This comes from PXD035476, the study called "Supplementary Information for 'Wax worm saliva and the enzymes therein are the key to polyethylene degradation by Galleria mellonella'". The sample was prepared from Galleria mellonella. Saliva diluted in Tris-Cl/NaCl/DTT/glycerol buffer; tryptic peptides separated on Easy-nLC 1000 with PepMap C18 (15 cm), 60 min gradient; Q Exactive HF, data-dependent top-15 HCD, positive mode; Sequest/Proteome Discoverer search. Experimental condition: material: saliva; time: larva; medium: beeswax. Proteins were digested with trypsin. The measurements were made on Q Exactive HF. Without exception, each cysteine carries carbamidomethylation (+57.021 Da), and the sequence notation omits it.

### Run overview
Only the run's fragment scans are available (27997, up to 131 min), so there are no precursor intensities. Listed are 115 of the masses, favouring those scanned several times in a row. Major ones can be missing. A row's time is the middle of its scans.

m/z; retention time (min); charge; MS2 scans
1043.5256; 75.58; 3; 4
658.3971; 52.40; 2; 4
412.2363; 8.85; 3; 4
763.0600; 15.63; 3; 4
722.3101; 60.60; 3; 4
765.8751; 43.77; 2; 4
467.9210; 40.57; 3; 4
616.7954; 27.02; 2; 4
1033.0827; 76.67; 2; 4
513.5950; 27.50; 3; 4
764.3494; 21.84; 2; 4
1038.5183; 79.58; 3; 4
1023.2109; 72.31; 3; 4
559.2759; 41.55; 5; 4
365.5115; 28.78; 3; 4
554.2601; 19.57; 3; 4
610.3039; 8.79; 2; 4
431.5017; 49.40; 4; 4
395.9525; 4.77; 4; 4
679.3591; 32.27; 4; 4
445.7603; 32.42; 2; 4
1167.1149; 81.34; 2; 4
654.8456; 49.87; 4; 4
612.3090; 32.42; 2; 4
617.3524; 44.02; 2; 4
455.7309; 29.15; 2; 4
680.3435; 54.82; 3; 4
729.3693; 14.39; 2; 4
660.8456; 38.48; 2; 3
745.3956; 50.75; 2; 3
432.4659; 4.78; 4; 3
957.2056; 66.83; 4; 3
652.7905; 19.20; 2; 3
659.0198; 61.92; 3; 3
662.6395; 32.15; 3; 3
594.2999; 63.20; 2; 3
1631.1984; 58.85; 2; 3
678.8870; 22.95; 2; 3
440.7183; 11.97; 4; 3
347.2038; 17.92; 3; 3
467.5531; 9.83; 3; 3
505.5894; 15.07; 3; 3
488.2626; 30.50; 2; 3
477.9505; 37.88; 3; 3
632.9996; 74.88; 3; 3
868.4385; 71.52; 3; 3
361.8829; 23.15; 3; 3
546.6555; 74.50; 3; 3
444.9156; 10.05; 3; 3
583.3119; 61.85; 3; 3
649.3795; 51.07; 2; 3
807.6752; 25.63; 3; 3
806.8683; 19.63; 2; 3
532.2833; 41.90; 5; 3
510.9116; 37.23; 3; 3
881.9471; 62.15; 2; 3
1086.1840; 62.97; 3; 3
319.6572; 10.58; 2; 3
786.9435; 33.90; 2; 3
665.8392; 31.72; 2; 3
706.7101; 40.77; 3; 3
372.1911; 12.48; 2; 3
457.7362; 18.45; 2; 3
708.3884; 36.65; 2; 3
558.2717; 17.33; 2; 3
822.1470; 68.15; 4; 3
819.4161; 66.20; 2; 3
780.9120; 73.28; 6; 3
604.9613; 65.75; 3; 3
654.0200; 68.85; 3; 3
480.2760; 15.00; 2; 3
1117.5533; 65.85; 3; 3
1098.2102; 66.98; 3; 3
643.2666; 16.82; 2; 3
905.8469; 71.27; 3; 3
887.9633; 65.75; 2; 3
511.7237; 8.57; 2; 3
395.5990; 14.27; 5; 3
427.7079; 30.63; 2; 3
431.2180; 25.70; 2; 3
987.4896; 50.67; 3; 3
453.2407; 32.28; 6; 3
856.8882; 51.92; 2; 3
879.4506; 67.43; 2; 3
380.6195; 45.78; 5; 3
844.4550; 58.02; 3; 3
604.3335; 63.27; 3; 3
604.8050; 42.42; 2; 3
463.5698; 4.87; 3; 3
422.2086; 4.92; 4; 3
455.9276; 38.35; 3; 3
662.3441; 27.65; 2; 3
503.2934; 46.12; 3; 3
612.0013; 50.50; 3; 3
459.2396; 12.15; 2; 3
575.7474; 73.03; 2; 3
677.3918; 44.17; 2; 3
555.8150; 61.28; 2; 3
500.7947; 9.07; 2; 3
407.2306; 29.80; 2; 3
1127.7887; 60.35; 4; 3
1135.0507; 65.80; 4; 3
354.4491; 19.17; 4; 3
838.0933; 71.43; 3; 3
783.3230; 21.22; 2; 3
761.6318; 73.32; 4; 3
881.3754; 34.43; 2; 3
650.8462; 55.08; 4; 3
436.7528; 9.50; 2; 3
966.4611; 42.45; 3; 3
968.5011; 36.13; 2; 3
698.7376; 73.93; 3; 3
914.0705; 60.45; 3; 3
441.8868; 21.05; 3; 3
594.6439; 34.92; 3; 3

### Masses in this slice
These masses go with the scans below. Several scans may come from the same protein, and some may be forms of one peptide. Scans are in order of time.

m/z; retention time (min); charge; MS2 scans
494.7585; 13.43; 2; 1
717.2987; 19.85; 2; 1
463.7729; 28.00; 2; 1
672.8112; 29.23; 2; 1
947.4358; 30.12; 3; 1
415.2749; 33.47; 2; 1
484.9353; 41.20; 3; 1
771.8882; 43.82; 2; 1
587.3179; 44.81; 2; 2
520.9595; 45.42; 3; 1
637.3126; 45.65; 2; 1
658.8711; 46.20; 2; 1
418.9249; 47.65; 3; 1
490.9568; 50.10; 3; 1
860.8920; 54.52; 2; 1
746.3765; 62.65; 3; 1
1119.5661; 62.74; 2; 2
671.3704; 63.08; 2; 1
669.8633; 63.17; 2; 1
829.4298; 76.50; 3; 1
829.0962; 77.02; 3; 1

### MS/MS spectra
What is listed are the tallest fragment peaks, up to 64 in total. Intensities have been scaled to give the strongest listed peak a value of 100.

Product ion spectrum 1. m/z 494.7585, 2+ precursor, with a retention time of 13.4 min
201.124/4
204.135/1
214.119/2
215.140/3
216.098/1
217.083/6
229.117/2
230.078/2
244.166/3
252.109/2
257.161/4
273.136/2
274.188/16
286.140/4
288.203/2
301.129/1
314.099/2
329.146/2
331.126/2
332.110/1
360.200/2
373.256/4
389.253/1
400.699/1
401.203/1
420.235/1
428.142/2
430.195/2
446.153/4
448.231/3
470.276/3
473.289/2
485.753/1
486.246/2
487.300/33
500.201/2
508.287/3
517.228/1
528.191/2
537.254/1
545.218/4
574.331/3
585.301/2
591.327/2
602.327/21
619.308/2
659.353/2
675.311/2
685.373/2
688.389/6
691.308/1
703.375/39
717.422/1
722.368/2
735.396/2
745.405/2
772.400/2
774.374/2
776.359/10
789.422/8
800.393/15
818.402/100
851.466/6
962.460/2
Fragment annotation:
* 274.188 = y2 +VR
* 373.256 = y3 +V
* 487.300 = y4 +N
* 602.327 = y5 +D
* 703.375 = y6 +T
* 818.402 = y7 +D
* 286.140 = b3 +GID
* 257.161 = y2-NH3
* 470.276 = y4-NH3
* 585.301 = y5-NH3
* 800.393 = y7-H2O
* 400.699 = y7-H2O^2+
* 485.753 = parent-H2O^2+
* 486.246 = parent-NH3^2+
* 201.124 = internal ID-CO
* 214.119 = internal NV
* 217.083 = internal DT
* 229.117 = internal ID
* 230.078 = internal DN
* 314.099 = internal DTD-H2O
* 329.146 = internal DNV
* 331.126 = internal TDN
* 332.110 = internal DTD
* 430.195 = internal TDNV
* 446.153 = internal DTDN
* 401.203 = y7-H2O^2+ M+1
Assignment: GIDTDNVVR
Estimated probability: 99%
From: Uncharacterized protein LOC113510482 (LOC113510482, A0A6J1WG68)

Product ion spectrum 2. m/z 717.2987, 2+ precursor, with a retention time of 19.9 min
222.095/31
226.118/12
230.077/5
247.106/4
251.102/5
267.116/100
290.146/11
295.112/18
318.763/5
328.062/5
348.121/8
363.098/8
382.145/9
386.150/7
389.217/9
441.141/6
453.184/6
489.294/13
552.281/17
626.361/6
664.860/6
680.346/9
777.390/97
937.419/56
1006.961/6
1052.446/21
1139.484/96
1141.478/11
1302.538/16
Fragment annotation:
* 290.146 = y2 +DR
* 389.217 = y3 +V
* 552.281 = y4 +Y
* 680.346 = y5 +Q
* 777.390 = y6 +P
* 937.419 = y7 +C
* 1052.446 = y8 +D
* 1139.484 = y9 +S
* 1302.538 = y10 +Y
* 295.112 = b2 +MY
* 382.145 = b3 +S
* 267.116 = a2
* 226.118 = internal PQ
* 251.102 = internal YS
* 363.098 = internal SDC
* 386.150 = internal CPQ
Assignment: MYSDCPQYVDR
Estimated probability: 99%
From: Uncharacterized protein LOC113510482 (LOC113510482, A0A6J1WG68)

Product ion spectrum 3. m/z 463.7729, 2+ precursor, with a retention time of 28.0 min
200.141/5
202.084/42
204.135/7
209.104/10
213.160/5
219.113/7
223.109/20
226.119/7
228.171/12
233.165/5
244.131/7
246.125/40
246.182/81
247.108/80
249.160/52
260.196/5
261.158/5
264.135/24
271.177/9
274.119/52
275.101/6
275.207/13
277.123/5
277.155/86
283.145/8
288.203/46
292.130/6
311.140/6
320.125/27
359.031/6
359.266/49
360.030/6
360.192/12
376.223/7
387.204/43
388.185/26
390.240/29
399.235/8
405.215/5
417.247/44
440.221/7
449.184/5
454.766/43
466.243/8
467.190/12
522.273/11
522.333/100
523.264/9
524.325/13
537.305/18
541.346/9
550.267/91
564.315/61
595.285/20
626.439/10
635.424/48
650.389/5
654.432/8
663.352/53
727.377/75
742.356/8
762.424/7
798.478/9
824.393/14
Fragment annotation:
* 246.182 = y2 +VK
* 359.266 = y3 +L
* 522.333 = y4 +Y
* 635.424 = y5 +I
* 798.478 = y6 +Y
* 292.130 = b2 +QY
* 405.215 = b3 +I
* 228.171 = y2-H2O
* 274.119 = b2-H2O
* 275.101 = b2-NH3
* 387.204 = b3-H2O
* 388.185 = b3-NH3
* 550.267 = b4-H2O
* 663.352 = b5-H2O
* 762.424 = b6-H2O
* 264.135 = a2
* 454.766 = parent-H2O^2+
* 213.160 = internal LV
* 249.160 = internal YI-CO
* 277.155 = internal YI
* 376.223 = internal YLV
* 390.240 = internal IYL
* 440.221 = internal YIY
Assignment: QYIYLVK
Estimated probability: 85%
From: Uncharacterized protein LOC113510482 (LOC113510482, A0A6J1WG68)
Likely interfering peptide: HASLGEFIFDKK, charge 3, m/z 464.58; its peaks: b2 209.104, y2 275.207, b5 466.243, y4 537.305, b6 595.285, y5 650.389, b7 742.356

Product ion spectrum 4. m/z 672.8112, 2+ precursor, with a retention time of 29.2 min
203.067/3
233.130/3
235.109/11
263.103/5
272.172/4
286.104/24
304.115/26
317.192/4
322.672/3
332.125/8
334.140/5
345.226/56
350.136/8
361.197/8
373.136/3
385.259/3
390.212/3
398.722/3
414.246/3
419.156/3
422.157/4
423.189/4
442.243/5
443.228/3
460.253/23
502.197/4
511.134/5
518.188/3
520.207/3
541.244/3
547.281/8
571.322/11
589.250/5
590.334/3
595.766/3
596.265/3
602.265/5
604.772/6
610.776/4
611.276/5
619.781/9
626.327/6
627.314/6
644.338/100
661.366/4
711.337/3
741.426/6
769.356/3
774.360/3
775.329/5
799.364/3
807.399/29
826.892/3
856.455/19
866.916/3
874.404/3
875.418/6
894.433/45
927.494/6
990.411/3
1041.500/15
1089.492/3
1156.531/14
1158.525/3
Fragment annotation:
* 345.226 = y3 +GIR
* 460.253 = y4 +N[Deamidated]
* 547.281 = y5 +S
* 644.338 = y6 +P
* 322.672 = y6^2+
* 807.399 = y7 +Y
* 894.433 = y8 +S
* 1041.500 = y9 +F
* 1156.531 = y10 +D
* 304.115 = b3 +TSD
* 442.243 = y4-H2O
* 443.228 = y4-NH3
* 626.327 = y6-H2O
* 627.314 = y6-NH3
* 286.104 = b3-H2O
* 520.207 = b5-H2O
* 203.067 = internal SD
* 235.109 = internal FS
* 263.103 = internal DF
* 332.125 = internal SDF-H2O
* 350.136 = internal SDF
Assignment: TSDFSYPSN[Deamidated]GIR
Estimated probability: 99%
From: Uncharacterized protein LOC113510482 (LOC113510482, A0A6J1WG68)

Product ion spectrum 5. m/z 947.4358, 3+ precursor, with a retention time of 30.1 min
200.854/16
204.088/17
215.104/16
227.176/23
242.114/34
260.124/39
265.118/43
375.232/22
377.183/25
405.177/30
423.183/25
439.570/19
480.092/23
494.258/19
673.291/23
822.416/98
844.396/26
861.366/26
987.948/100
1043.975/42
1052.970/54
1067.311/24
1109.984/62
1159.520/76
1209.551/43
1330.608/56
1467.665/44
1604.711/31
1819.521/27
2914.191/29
Fragment annotation:
* 1330.608 = y12
* 1467.665 = y13 +H
* 1604.711 = y14 +H
* 987.948 = y17^2+ +PCL
* 1109.984 = y19^2+ +DE
* 1159.520 = y20^2+ +V
* 260.124 = b3 +TGT
* 423.183 = b4 +Y
* 242.114 = b3-H2O
* 405.177 = b4-H2O
* 215.104 = internal VD
* 265.118 = internal TY
Assignment: TGTYVVDEPCLHHSCTSVYTVSGNR selected as M+1
Estimated probability: 90%
From: Uncharacterized protein LOC113510482 (LOC113510482, A0A6J1WG68)

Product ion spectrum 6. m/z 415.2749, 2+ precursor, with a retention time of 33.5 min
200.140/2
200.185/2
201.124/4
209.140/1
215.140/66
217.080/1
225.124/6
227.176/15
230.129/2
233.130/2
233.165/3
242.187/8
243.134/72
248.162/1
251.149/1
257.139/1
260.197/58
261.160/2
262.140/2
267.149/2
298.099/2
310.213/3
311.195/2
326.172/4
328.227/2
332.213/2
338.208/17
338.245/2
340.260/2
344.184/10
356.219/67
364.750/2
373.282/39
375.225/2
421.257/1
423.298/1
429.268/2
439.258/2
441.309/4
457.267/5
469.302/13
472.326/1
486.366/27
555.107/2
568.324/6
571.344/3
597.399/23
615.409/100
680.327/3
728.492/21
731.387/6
Fragment annotation:
* 260.197 = y2 +LK
* 373.282 = y3 +L
* 486.366 = y4 +I
* 615.409 = y5 +E
* 728.492 = y6 +L
* 364.750 = y6^2+
* 215.140 = b2 +TL
* 344.184 = b3 +E
* 457.267 = b4 +I
* 242.187 = y2-H2O
* 597.399 = y5-H2O
* 326.172 = b3-H2O
* 439.258 = b4-H2O
* 429.268 = a4
* 225.124 = internal LE-H2O
* 227.176 = internal IL
* 243.134 = internal LE
* 338.208 = internal LEI-H2O
* 340.260 = internal ILL
* 356.219 = internal LEI
* 469.302 = internal LEIL
Assignment: TLEILLK
Estimated probability: 99%
From: Uncharacterized protein LOC113510482 (LOC113510482, A0A6J1WG68)

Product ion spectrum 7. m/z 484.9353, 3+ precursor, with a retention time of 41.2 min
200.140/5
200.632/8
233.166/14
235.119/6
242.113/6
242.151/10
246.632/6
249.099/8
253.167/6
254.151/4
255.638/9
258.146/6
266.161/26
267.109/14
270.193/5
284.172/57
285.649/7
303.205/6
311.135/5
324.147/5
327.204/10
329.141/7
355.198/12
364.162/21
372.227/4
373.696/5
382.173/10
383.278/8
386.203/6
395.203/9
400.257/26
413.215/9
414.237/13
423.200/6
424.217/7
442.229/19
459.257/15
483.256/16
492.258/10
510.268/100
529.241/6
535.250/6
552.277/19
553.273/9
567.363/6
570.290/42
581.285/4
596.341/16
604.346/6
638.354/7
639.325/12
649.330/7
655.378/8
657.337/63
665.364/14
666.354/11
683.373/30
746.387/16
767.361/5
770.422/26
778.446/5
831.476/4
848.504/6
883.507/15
Fragment annotation:
* 284.172 = y2 +HK
* 413.215 = y3 +E
* 510.268 = y4 +P
* 255.638 = y4^2+
* 657.337 = y5 +F
* 770.422 = y6 +L
* 883.507 = y7 +L
* 442.229 = b5
* 570.290 = b6 +Q
* 683.373 = b7 +L
* 266.161 = y2-H2O
* 395.203 = y3-H2O
* 492.258 = y4-H2O
* 246.632 = y4-H2O^2+
* 639.325 = y5-H2O
* 311.135 = b4-H2O
* 424.217 = b5-H2O
* 552.277 = b6-H2O
* 665.364 = b7-H2O
* 666.354 = b7-NH3
* 778.446 = b8-H2O
* 414.237 = a5
* 655.378 = a7
* 242.113 = internal PSG
* 242.151 = internal LQ
* 249.099 = internal EH-H2O
* 258.146 = internal SGL
* 267.109 = internal EH
* 355.198 = internal PSGL
* 364.162 = internal PEH
* 386.203 = internal SGLQ
* 483.256 = internal PSGLQ
* 596.341 = internal PSGLQL
Assignment: SPSGLQLLFPEHK
Estimated probability: 98%
From: Uncharacterized protein LOC113510482 (LOC113510482, A0A6J1WG68)

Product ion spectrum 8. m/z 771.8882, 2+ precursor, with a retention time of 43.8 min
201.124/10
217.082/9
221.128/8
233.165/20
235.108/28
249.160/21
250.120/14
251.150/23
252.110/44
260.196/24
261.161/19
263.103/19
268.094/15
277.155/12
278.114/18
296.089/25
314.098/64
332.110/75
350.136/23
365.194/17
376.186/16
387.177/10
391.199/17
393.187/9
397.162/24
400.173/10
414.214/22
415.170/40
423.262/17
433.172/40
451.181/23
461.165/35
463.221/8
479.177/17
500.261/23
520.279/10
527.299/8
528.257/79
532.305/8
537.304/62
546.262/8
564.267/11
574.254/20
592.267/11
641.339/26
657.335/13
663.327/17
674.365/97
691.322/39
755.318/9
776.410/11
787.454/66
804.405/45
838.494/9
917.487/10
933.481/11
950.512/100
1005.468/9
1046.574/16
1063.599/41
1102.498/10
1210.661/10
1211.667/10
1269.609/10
Fragment annotation:
* 260.196 = y2 +IK
* 423.262 = y3 +Y
* 537.304 = y4 +N
* 674.365 = y5 +H
* 787.454 = y6 +I
* 950.512 = y7 +Y
* 1063.599 = y8 +L
* 532.305 = y8^2+
* 1210.661 = y9 +F
* 217.082 = b2 +ES
* 332.110 = b3 +D
* 479.177 = b4 +F
* 592.267 = b5 +L
* 755.318 = b6 +Y
* 1005.468 = b8 +IH
* 520.279 = y4-NH3
* 657.335 = y5-NH3
* 933.481 = y7-NH3
* 1046.574 = y8-NH3
* 314.098 = b3-H2O
* 461.165 = b4-H2O
* 574.254 = b5-H2O
* 1102.498 = b9-NH3
* 451.181 = a4
* 564.267 = a5
* 233.165 = internal FL-CO
* 235.108 = internal DF-CO
* 249.160 = internal LY-CO
* 250.120 = internal NY-CO
* 251.150 = internal IH
* 252.110 = internal HN
* 261.161 = internal FL
* 263.103 = internal DF
* 277.155 = internal LY
* 278.114 = internal NY
* 350.136 = internal SDF
* 365.194 = internal IHN
* 376.186 = internal DFL
* 391.199 = internal NYI
* 414.214 = internal YIH
* 463.221 = internal SDFL
* 527.299 = internal LYIH
* 528.257 = internal YIHN
* 1211.667 = y9 M+1
Assignment: ESDFLYIHNYIK selected as M+1
Estimated probability: 99%
From: Uncharacterized protein LOC113510482 (LOC113510482, A0A6J1WG68)

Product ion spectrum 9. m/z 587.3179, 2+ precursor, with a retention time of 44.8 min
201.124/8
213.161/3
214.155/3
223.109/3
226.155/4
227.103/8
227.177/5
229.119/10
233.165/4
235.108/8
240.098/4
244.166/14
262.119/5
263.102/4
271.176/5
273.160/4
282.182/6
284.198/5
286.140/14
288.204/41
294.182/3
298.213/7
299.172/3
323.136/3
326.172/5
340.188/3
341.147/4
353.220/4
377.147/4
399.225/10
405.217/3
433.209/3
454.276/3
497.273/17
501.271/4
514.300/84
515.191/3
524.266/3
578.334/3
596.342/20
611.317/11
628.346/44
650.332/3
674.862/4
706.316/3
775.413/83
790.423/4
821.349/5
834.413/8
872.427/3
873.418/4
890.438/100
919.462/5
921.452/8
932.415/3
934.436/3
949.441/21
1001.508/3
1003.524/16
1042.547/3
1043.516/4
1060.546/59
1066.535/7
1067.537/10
Fragment annotation:
* 288.204 = y2 +IR
* 514.300 = y4 +PE
* 628.346 = y5 +N
* 775.413 = y6 +F
* 890.438 = y7 +D
* 1003.524 = y8 +L
* 1060.546 = y9 +G
* 284.198 = b3 +LGL
* 399.225 = b4 +D
* 271.176 = y2-NH3
* 497.273 = y4-NH3
* 611.317 = y5-NH3
* 872.427 = y7-H2O
* 873.418 = y7-NH3
* 1043.516 = y9-NH3
* 201.124 = internal LD-CO
* 227.103 = internal PE
* 229.119 = internal LD
* 235.108 = internal DF-CO
* 262.119 = internal FN
* 263.102 = internal DF
* 286.140 = internal GLD
* 323.136 = internal NPE-H2O
* 340.188 = internal PEI
* 341.147 = internal NPE
* 377.147 = internal DFN
* 433.209 = internal GLDF
Assignment: LGLDFNPEIR
Estimated probability: 99%
From: Uncharacterized protein LOC113510482 (LOC113510482, A0A6J1WG68)

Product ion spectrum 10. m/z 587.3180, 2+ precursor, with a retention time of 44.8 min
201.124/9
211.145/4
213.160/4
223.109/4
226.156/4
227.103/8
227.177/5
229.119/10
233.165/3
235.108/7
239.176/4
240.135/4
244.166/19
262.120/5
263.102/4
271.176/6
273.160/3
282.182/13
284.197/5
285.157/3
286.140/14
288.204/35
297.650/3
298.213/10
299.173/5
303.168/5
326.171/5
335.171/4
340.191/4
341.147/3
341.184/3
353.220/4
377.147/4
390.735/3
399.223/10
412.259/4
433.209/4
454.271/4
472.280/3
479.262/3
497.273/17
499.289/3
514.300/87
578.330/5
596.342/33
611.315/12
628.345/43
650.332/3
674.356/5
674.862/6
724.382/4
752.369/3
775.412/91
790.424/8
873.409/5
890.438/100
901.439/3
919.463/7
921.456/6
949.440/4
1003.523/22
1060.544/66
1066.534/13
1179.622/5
Same precursor as scan 9 and at about the same time. Shared peaks include that scan's b4, y2, y4, y5, y6, y7, y8 and y9.
Fragment annotation:
* 288.204 = y2 +IR
* 514.300 = y4 +PE
* 628.345 = y5 +N
* 775.412 = y6 +F
* 890.438 = y7 +D
* 1003.523 = y8 +L
* 1060.544 = y9 +G
* 284.197 = b3 +LGL
* 399.223 = b4 +D
* 271.176 = y2-NH3
* 497.273 = y4-NH3
* 611.315 = y5-NH3
* 873.409 = y7-NH3
* 201.124 = internal LD-CO
* 227.103 = internal PE
* 229.119 = internal LD
* 235.108 = internal DF-CO
* 262.120 = internal FN
* 263.102 = internal DF
* 286.140 = internal GLD
* 341.147 = internal NPE
* 377.147 = internal DFN
* 433.209 = internal GLDF
Assignment: LGLDFNPEIR
Estimated probability: 99%
From: Uncharacterized protein LOC113510482 (LOC113510482, A0A6J1WG68)

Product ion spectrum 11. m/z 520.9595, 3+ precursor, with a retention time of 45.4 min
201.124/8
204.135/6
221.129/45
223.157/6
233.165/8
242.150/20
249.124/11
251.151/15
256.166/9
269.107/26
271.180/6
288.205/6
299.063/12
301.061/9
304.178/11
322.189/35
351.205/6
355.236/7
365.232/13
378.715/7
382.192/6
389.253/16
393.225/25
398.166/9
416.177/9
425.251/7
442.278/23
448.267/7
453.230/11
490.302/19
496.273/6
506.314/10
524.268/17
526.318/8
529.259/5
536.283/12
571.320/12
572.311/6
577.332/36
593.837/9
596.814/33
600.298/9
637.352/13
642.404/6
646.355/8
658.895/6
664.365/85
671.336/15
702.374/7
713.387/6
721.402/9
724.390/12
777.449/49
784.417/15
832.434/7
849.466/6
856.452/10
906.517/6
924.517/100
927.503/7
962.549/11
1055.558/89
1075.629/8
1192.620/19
Fragment annotation:
* 288.205 = y2 +IR
* 389.253 = y3 +T
* 490.302 = y4 +T
* 577.332 = y5 +S
* 664.365 = y6 +S
* 777.449 = y7 +L
* 924.517 = y8 +F
* 1055.558 = y9 +M
* 1192.620 = y10 +H
* 596.814 = y10^2+
* 724.390 = y13^2+ +AAI
* 256.166 = b3 +IAA
* 506.314 = b5 +IH
* 637.352 = b6 +M
* 784.417 = b7 +F
* 536.283 = b10^2+ +LSS
* 271.180 = y2-NH3
* 646.355 = y6-H2O
* 201.124 = internal LS
* 223.157 = internal IH-CO
* 251.151 = internal IH
* 269.107 = internal HM
* 322.189 = internal AIH
* 382.192 = internal IHM
* 393.225 = internal AAIH
* 416.177 = internal HMF
* 453.230 = internal AIHM
* 529.259 = internal IHMF
Assignment: IAAIHMFLSSTTIR
Estimated probability: 99%
From: Uncharacterized protein LOC113510482 (LOC113510482, A0A6J1WG68)

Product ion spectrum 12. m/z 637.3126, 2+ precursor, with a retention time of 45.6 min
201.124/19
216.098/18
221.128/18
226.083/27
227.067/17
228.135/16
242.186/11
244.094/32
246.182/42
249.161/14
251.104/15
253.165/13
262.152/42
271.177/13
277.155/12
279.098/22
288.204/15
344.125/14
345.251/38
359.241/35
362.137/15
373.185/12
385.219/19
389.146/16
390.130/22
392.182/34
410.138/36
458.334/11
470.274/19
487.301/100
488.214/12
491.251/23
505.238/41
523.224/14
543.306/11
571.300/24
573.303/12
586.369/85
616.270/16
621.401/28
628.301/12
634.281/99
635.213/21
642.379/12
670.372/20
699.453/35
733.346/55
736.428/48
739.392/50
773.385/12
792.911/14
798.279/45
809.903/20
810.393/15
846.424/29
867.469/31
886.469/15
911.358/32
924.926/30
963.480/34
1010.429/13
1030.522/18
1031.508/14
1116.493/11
Fragment annotation:
* 246.182 = y2 +VK
* 345.251 = y3 +V
* 458.334 = y4 +I
* 621.401 = y5 +Y
* 736.428 = y6 +D
* 867.469 = y7 +M
* 1030.522 = y8 +Y
* 244.094 = b2 +QD
* 226.083 = b2-H2O
* 227.067 = b2-NH3
* 389.146 = b3-H2O
* 390.130 = b3-NH3
* 635.213 = b5-H2O
* 798.279 = b6-H2O
* 911.358 = b7-H2O
* 1010.429 = b8-H2O
* 216.098 = a2
* 628.301 = parent-H2O^2+
* 392.182 = internal DYI
* 410.138 = internal DYM
* 491.251 = internal DYIV
* 523.224 = internal MDYI
Assignment: QDYMDYIVVK
Estimated probability: 99%
From: Uncharacterized protein LOC113510482 (LOC113510482, A0A6J1WG68)

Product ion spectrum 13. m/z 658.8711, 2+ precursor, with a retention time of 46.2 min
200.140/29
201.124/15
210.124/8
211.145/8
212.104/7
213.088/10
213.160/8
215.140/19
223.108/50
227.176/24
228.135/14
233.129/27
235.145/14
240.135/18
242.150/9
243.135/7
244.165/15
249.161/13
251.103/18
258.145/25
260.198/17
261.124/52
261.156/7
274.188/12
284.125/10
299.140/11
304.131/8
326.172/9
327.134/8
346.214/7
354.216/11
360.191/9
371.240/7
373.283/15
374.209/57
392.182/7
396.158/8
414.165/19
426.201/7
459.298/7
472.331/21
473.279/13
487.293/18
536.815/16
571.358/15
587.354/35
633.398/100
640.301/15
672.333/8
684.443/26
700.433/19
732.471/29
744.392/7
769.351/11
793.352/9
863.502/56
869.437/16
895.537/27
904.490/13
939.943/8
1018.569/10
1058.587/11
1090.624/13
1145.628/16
Fragment annotation:
* 260.198 = y2 +IK
* 373.283 = y3 +I
* 633.398 = y5 +PY
* 732.471 = y6 +V
* 895.537 = y7 +Y
* 1058.587 = y8 +Y
* 1145.628 = y9 +S
* 258.145 = b3 +VAS
* 240.135 = b3-H2O
* 360.191 = internal YVP
* 374.209 = internal PYI
* 396.158 = internal SYY-H2O
* 414.165 = internal SYY
* 426.201 = internal YYV
* 473.279 = internal VPYI
* 487.293 = internal PYII
Assignment: VASYYVPYIIK selected as M+1
Estimated probability: 99%
From: Uncharacterized protein LOC113510482 (LOC113510482, A0A6J1WG68)

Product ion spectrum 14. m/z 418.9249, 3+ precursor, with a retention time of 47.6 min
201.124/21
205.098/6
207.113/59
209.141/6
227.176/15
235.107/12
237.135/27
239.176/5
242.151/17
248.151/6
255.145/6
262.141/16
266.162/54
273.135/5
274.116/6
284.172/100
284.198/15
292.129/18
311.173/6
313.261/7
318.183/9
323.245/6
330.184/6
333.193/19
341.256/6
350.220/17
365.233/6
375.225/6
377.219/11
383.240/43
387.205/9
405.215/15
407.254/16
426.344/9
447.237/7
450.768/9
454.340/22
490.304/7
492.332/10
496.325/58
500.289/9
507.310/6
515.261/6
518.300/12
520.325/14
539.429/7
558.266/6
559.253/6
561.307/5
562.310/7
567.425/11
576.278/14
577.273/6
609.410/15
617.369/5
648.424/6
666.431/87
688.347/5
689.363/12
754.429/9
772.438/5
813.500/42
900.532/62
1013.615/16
Fragment annotation:
* 284.172 = y2 +HK
* 383.240 = y3 +V
* 496.325 = y4 +L
* 609.410 = y5 +I
* 666.431 = y6 +G
* 813.500 = y7 +F
* 407.254 = y7^2+
* 900.532 = y8 +S
* 450.768 = y8^2+
* 1013.615 = y9 +L
* 507.310 = y9^2+
* 242.151 = b3 +AGI
* 266.162 = y2-H2O
* 365.233 = y3-H2O
* 201.124 = internal LS
* 205.098 = internal FG
* 207.113 = internal SF-CO
* 209.141 = internal VH-CO
* 227.176 = internal IL
* 235.107 = internal SF
* 237.135 = internal VH
* 284.198 = internal GIL
* 292.129 = internal SFG
* 318.183 = internal FGI
* 350.220 = internal LVH
* 405.215 = internal LSFG
Assignment: AGILSFGILVHK
Estimated probability: 99%
From: Uncharacterized protein LOC113510482 (LOC113510482, A0A6J1WG68)

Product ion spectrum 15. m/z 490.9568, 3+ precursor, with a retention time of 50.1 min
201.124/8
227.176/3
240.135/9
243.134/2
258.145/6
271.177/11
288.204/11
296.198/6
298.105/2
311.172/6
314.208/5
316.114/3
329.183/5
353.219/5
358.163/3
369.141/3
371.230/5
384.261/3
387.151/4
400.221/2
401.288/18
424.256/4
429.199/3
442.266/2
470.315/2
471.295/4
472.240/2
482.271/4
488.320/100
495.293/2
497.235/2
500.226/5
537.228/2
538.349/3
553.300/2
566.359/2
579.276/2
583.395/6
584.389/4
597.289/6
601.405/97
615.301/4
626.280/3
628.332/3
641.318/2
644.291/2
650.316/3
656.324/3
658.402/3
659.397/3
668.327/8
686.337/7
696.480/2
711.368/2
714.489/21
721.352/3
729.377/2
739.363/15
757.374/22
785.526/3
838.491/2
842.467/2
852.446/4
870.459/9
Fragment annotation:
* 288.204 = y2 +IR
* 401.288 = y3 +L
* 488.320 = y4 +S
* 601.405 = y5 +L
* 714.489 = y6 +I
* 785.526 = y7 +A
* 258.145 = b2 +EK
* 371.230 = b3 +I
* 615.301 = b5 +ED
* 686.337 = b6 +A
* 757.374 = b7 +A
* 870.459 = b8 +I
* 271.177 = y2-NH3
* 384.261 = y3-NH3
* 471.295 = y4-NH3
* 583.395 = y5-H2O
* 696.480 = y6-H2O
* 240.135 = b2-H2O
* 353.219 = b3-H2O
* 597.289 = b5-H2O
* 668.327 = b6-H2O
* 739.363 = b7-H2O
* 852.446 = b8-H2O
* 729.377 = a7
* 842.467 = a8
* 201.124 = internal LS
* 227.176 = internal IL
* 243.134 = internal IE
* 296.198 = internal ILS-H2O
* 298.105 = internal EDA-H2O
* 314.208 = internal ILS
* 316.114 = internal EDA
* 358.163 = internal IED
* 387.151 = internal EDAA
* 429.199 = internal IEDA
Assignment: EKIEDAAILSLIR
Estimated probability: 99%
From: Uncharacterized protein LOC113510482 (LOC113510482, A0A6J1WG68)

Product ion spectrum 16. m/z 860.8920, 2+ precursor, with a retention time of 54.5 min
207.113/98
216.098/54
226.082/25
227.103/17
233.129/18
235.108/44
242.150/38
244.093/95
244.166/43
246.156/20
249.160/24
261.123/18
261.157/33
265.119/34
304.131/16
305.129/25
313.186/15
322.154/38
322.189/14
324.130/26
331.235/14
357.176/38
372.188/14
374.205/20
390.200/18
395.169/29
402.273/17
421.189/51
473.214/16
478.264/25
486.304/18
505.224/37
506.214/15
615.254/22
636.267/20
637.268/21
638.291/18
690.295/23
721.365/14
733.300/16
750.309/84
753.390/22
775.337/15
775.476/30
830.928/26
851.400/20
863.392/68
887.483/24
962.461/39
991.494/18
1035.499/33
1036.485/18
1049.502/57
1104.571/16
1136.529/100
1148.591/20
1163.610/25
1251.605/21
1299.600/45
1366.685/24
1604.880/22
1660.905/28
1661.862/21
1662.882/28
Fragment annotation:
* 261.157 = y2 +NK
* 390.200 = y3 +E
* 505.224 = y4 +D
* 636.267 = y5 +M
* 750.309 = y6 +N
* 863.392 = y7 +I
* 962.461 = y8 +V
* 1049.502 = y9 +S
* 1136.529 = y10 +S
* 1299.600 = y11 +Y
* 235.108 = b2 +SF
* 421.189 = b3 +W
* 372.188 = y3-H2O
* 207.113 = a2
* 637.268 = y5 M+1
Assignment: SFWYSSVINMDENK selected as M+1
Estimated probability: 99%
From: Uncharacterized protein LOC113510482 (LOC113510482, A0A6J1WG68)

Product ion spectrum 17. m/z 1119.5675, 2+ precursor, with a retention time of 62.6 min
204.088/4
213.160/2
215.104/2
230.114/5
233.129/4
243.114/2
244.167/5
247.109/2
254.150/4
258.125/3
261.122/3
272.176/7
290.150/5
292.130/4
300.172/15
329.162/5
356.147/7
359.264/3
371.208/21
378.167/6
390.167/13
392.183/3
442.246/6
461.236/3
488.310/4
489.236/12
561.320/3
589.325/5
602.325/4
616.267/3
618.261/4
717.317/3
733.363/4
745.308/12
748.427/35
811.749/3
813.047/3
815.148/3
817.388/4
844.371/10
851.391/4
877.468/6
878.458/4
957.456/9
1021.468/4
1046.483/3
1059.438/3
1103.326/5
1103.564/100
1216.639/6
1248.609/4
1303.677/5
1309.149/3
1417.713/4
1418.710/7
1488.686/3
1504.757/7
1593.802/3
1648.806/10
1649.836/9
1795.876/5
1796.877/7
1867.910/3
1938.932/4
Fragment annotation:
* 359.264 = y3 +VLK
* 488.310 = y4 +E
* 748.427 = y6 +PY
* 877.468 = y7 +E
* 1103.564 = y9 +PE
* 1216.639 = y10 +I
* 1303.677 = y11 +S
* 1417.713 = y12 +N
* 1504.757 = y13 +S
* 1648.806 = y15 +GS
* 1795.876 = y16 +F
* 300.172 = b2 +LW
* 371.208 = b3 +A
* 442.246 = b4 +A
* 733.363 = b7 +FGS
* 1021.468 = b10 +SNS
* 272.176 = a2
* 213.160 = internal VL
* 233.129 = internal PY-CO
* 258.125 = internal WA
* 261.122 = internal PY
* 290.150 = internal AAF
* 292.130 = internal FGS
* 329.162 = internal WAA
* 356.147 = internal PEE
* 390.167 = internal EPY
* 392.183 = internal YEV
* 489.236 = internal PYEV
* 745.308 = internal PEEPYE
* 1418.710 = y12 M+1
* 1796.877 = y16 M+1
Assignment: LWAAFGSSNSIPEEPYEVLK selected as M+1
Estimated probability: 99%
From: Uncharacterized protein LOC113510482 (LOC113510482, A0A6J1WG68)

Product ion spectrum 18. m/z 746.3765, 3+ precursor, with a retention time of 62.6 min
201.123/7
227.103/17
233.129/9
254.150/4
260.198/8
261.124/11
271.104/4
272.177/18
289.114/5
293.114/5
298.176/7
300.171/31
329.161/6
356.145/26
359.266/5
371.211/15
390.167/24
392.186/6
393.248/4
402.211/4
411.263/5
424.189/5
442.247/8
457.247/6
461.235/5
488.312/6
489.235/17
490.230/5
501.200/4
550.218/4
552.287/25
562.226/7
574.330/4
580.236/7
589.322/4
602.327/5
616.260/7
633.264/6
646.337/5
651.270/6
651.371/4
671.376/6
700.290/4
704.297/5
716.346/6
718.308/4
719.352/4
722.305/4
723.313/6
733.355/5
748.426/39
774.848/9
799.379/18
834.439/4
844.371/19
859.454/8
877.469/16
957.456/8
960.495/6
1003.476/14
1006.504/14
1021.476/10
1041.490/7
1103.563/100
Fragment annotation:
* 260.198 = y2 +LK
* 359.266 = y3 +V
* 488.312 = y4 +E
* 651.371 = y5 +Y
* 748.426 = y6 +P
* 877.469 = y7 +E
* 1006.504 = y8 +E
* 1103.563 = y9 +P
* 552.287 = y9^2+
* 300.171 = b2 +LW
* 371.211 = b3 +A
* 442.247 = b4 +A
* 646.337 = b6 +FG
* 1021.476 = b10
* 859.454 = y7-H2O
* 272.177 = a2
* 201.123 = internal SI
* 227.103 = internal PE
* 233.129 = internal PY-CO
* 261.124 = internal PY
* 271.104 = internal SSN-H2O
* 289.114 = internal SSN
* 293.114 = internal YE
* 298.176 = internal SIP
* 329.161 = internal WAA
* 356.145 = internal PEE
* 390.167 = internal EPY
* 392.186 = internal YEV
* 489.235 = internal PYEV
* 616.260 = internal PEEPY
Assignment: LWAAFGSSNSIPEEPYEVLK
Estimated probability: 99%
From: Uncharacterized protein LOC113510482 (LOC113510482, A0A6J1WG68)

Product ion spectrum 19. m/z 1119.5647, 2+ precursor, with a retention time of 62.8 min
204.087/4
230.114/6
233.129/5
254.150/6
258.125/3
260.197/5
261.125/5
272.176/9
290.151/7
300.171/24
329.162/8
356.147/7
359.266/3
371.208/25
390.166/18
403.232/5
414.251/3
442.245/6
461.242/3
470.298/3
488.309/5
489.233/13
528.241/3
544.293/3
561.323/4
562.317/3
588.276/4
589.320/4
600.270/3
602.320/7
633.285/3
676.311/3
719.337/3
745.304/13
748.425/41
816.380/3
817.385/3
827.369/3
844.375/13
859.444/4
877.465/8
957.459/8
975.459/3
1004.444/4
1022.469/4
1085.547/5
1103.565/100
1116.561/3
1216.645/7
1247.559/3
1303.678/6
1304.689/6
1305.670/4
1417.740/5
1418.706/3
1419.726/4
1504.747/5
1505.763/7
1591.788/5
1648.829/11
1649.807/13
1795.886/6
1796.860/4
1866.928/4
Fragment annotation:
* 260.197 = y2 +LK
* 359.266 = y3 +V
* 488.309 = y4 +E
* 748.425 = y6 +PY
* 877.465 = y7 +E
* 1103.565 = y9 +PE
* 1216.645 = y10 +I
* 1303.678 = y11 +S
* 1417.740 = y12 +N
* 1504.747 = y13 +S
* 1591.788 = y14 +S
* 1648.829 = y15 +G
* 1795.886 = y16 +F
* 1866.928 = y17 +A
* 300.171 = b2 +LW
* 371.208 = b3 +A
* 442.245 = b4 +A
* 589.320 = b5 +F
* 470.298 = y4-H2O
* 1085.547 = y9-H2O
* 1004.444 = b10-NH3
* 1116.561 = b11-H2O
* 272.176 = a2
* 414.251 = a4
* 561.323 = a5
* 233.129 = internal PY-CO
* 258.125 = internal WA
* 261.125 = internal PY
* 290.151 = internal AAF
* 329.162 = internal WAA
* 356.147 = internal PEE
* 390.166 = internal EPY
* 489.233 = internal PYEV
* 602.320 = internal PYEVL
* 745.304 = internal PEEPYE
* 1304.689 = y11 M+1
* 1505.763 = y13 M+1
Assignment: LWAAFGSSNSIPEEPYEVLK selected as M+1
Estimated probability: 99%
From: Uncharacterized protein LOC113510482 (LOC113510482, A0A6J1WG68)

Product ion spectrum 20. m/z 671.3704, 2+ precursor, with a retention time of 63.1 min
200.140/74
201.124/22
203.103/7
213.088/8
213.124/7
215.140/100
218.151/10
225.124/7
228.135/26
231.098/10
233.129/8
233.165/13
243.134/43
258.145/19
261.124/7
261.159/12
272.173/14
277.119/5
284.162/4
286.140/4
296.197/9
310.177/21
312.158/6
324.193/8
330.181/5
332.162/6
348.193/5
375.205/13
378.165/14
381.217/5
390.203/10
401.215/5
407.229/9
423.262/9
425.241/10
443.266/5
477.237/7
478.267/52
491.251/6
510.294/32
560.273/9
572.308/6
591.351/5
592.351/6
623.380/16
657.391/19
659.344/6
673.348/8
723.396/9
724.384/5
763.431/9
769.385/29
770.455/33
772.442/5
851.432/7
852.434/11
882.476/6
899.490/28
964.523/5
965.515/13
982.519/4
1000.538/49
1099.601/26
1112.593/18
Fragment annotation:
* 218.151 = y2 +AK
* 381.217 = y3 +Y
* 478.267 = y4 +P
* 591.351 = y5 +L
* 851.432 = y7 +EM
* 964.523 = y8 +L
* 228.135 = b2 +NI
* 375.205 = b3 +F
* 201.124 = y2-NH3
* 200.140 = a2
* 332.162 = internal PYA
* 390.203 = internal FLE
* 592.351 = y5 M+1
* 852.434 = y7 M+1
Assignment: NIFLEMLPYAK selected as M+3
Estimated probability: 99%
From: Uncharacterized protein LOC113510482 (LOC113510482, A0A6J1WG68)

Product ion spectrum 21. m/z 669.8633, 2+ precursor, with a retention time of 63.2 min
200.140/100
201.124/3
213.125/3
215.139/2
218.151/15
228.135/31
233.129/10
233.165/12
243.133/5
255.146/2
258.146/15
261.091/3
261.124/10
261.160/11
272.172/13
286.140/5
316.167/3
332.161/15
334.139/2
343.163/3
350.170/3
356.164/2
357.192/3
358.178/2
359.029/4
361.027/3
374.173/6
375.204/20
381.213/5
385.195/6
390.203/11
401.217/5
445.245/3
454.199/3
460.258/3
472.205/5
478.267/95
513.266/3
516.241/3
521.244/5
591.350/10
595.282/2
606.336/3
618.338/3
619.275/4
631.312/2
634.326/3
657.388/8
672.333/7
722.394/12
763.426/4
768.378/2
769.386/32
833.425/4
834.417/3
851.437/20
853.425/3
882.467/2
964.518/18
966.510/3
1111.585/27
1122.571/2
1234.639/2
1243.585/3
Fragment annotation:
* 218.151 = y2 +AK
* 381.213 = y3 +Y
* 478.267 = y4 +P
* 591.350 = y5 +L
* 722.394 = y6 +M
* 851.437 = y7 +E
* 964.518 = y8 +L
* 1111.585 = y9 +F
* 228.135 = b2 +NI
* 375.204 = b3 +F
* 201.124 = y2-NH3
* 460.258 = y4-H2O
* 833.425 = y7-H2O
* 834.417 = y7-NH3
* 357.192 = b3-H2O
* 358.178 = b3-NH3
* 200.140 = a2
* 215.139 = internal LE-CO
* 233.129 = internal PY-CO
* 233.165 = internal IF-CO
* 243.133 = internal LE
* 261.091 = internal EM
* 261.124 = internal PY
* 261.160 = internal IF
* 332.161 = internal PYA
* 356.164 = internal LEM-H2O
* 374.173 = internal LEM
* 390.203 = internal FLE
* 445.245 = internal LPYA
* 521.244 = internal FLEM
Assignment: NIFLEMLPYAK
Estimated probability: 99%
From: Uncharacterized protein LOC113510482 (LOC113510482, A0A6J1WG68)

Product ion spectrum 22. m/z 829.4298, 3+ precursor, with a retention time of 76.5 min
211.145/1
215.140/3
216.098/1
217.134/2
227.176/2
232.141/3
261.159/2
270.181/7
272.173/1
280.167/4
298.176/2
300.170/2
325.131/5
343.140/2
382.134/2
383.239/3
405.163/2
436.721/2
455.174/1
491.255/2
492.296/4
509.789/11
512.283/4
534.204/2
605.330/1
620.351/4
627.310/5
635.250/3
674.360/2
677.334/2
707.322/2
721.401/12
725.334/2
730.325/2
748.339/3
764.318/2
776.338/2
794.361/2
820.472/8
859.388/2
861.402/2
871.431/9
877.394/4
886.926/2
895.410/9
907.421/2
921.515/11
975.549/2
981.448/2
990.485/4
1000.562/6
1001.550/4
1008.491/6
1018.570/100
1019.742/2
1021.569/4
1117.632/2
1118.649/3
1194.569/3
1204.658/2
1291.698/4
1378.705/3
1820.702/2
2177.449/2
Fragment annotation:
* 232.141 = y2 +GR
* 492.296 = y4 +FI
* 620.351 = y5 +Q
* 721.401 = y6 +T
* 820.472 = y7 +V
* 921.515 = y8 +T
* 1018.570 = y9 +P
* 509.789 = y9^2+
* 1117.632 = y10 +V
* 1204.658 = y11 +S
* 1291.698 = y12 +S
* 215.140 = b2 +IT
* 748.339 = b7
* 895.410 = b8 +F
* 1008.491 = b9 +L
* 1194.569 = b10 +W
* 1000.562 = y9-H2O
* 1001.550 = y9-NH3
* 730.325 = b7-H2O
* 877.394 = b8-H2O
* 990.485 = b9-H2O
* 261.159 = internal FL
* 280.167 = internal VPT-H2O
* 298.176 = internal VPT
* 300.170 = internal LW
* 405.163 = internal TSSE
* 491.255 = internal TEFL
Assignment: ITSSETEFLWSSVPTVTQFIGR selected as M+1
Estimated probability: 99%
From: Uncharacterized protein LOC113510482 (LOC113510482, A0A6J1WG68)

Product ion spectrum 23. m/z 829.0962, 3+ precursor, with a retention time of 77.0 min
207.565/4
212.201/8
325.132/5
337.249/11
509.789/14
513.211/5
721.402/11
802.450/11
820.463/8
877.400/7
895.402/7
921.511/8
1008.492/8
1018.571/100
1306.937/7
Fragment annotation:
* 721.402 = y6
* 820.463 = y7 +V
* 921.511 = y8 +T
* 1018.571 = y9 +P
* 509.789 = y9^2+
* 895.402 = b8
* 1008.492 = b9 +L
* 877.400 = b8-H2O
Assignment: ITSSETEFLWSSVPTVTQFIGR
Estimated probability: 90%
From: Uncharacterized protein LOC113510482 (LOC113510482, A0A6J1WG68)

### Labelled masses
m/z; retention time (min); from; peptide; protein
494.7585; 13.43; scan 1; GIDTDNVVR; Uncharacterized protein LOC113510482 (A0A6J1WG68)
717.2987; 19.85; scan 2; MYSDCPQYVDR; Uncharacterized protein LOC113510482 (A0A6J1WG68)
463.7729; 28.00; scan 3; QYIYLVK; Uncharacterized protein LOC113510482 (A0A6J1WG68)
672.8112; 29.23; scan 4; TSDFSYPSN[Deamidated]GIR; Uncharacterized protein LOC113510482 (A0A6J1WG68)
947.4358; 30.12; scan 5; TGTYVVDEPCLHHSCTSVYTVSGNR selected as M+1; Uncharacterized protein LOC113510482 (A0A6J1WG68)
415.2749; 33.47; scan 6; TLEILLK; Uncharacterized protein LOC113510482 (A0A6J1WG68)
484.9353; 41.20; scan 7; SPSGLQLLFPEHK; Uncharacterized protein LOC113510482 (A0A6J1WG68)
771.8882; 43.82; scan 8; ESDFLYIHNYIK selected as M+1; Uncharacterized protein LOC113510482 (A0A6J1WG68)
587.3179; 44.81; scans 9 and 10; LGLDFNPEIR; Uncharacterized protein LOC113510482 (A0A6J1WG68)
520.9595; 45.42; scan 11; IAAIHMFLSSTTIR; Uncharacterized protein LOC113510482 (A0A6J1WG68)
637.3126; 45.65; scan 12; QDYMDYIVVK; Uncharacterized protein LOC113510482 (A0A6J1WG68)
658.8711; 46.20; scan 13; VASYYVPYIIK selected as M+1; Uncharacterized protein LOC113510482 (A0A6J1WG68)
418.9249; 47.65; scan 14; AGILSFGILVHK; Uncharacterized protein LOC113510482 (A0A6J1WG68)
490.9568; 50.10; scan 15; EKIEDAAILSLIR; Uncharacterized protein LOC113510482 (A0A6J1WG68)
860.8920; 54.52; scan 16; SFWYSSVINMDENK selected as M+1; Uncharacterized protein LOC113510482 (A0A6J1WG68)
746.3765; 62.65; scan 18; LWAAFGSSNSIPEEPYEVLK; Uncharacterized protein LOC113510482 (A0A6J1WG68)
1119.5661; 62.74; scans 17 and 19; LWAAFGSSNSIPEEPYEVLK selected as M+1; Uncharacterized protein LOC113510482 (A0A6J1WG68)
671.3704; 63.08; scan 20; NIFLEMLPYAK selected as M+3; Uncharacterized protein LOC113510482 (A0A6J1WG68)
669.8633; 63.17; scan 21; NIFLEMLPYAK; Uncharacterized protein LOC113510482 (A0A6J1WG68)
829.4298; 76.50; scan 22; ITSSETEFLWSSVPTVTQFIGR selected as M+1; Uncharacterized protein LOC113510482 (A0A6J1WG68)
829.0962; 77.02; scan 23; ITSSETEFLWSSVPTVTQFIGR; Uncharacterized protein LOC113510482 (A0A6J1WG68)

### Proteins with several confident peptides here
- Scans 1, 2, 3, 4, 5, 6, 7, 8, 9, 10, 11, 12, 13, 14, 15, 16, 17, 18, 19, 20, 21, 22 and 23: 18 peptides of Uncharacterized protein LOC113510482 (LOC113510482, A0A6J1WG68). These scans cover residues 18-37, 140-164, 173-194, 266-277, 288-294, 299-307, 352-362, 379-391, 414-423, 425-436, 445-454, 458-468, 501-520, 537-562, 571-584 and 591-601 of its 1316 residues.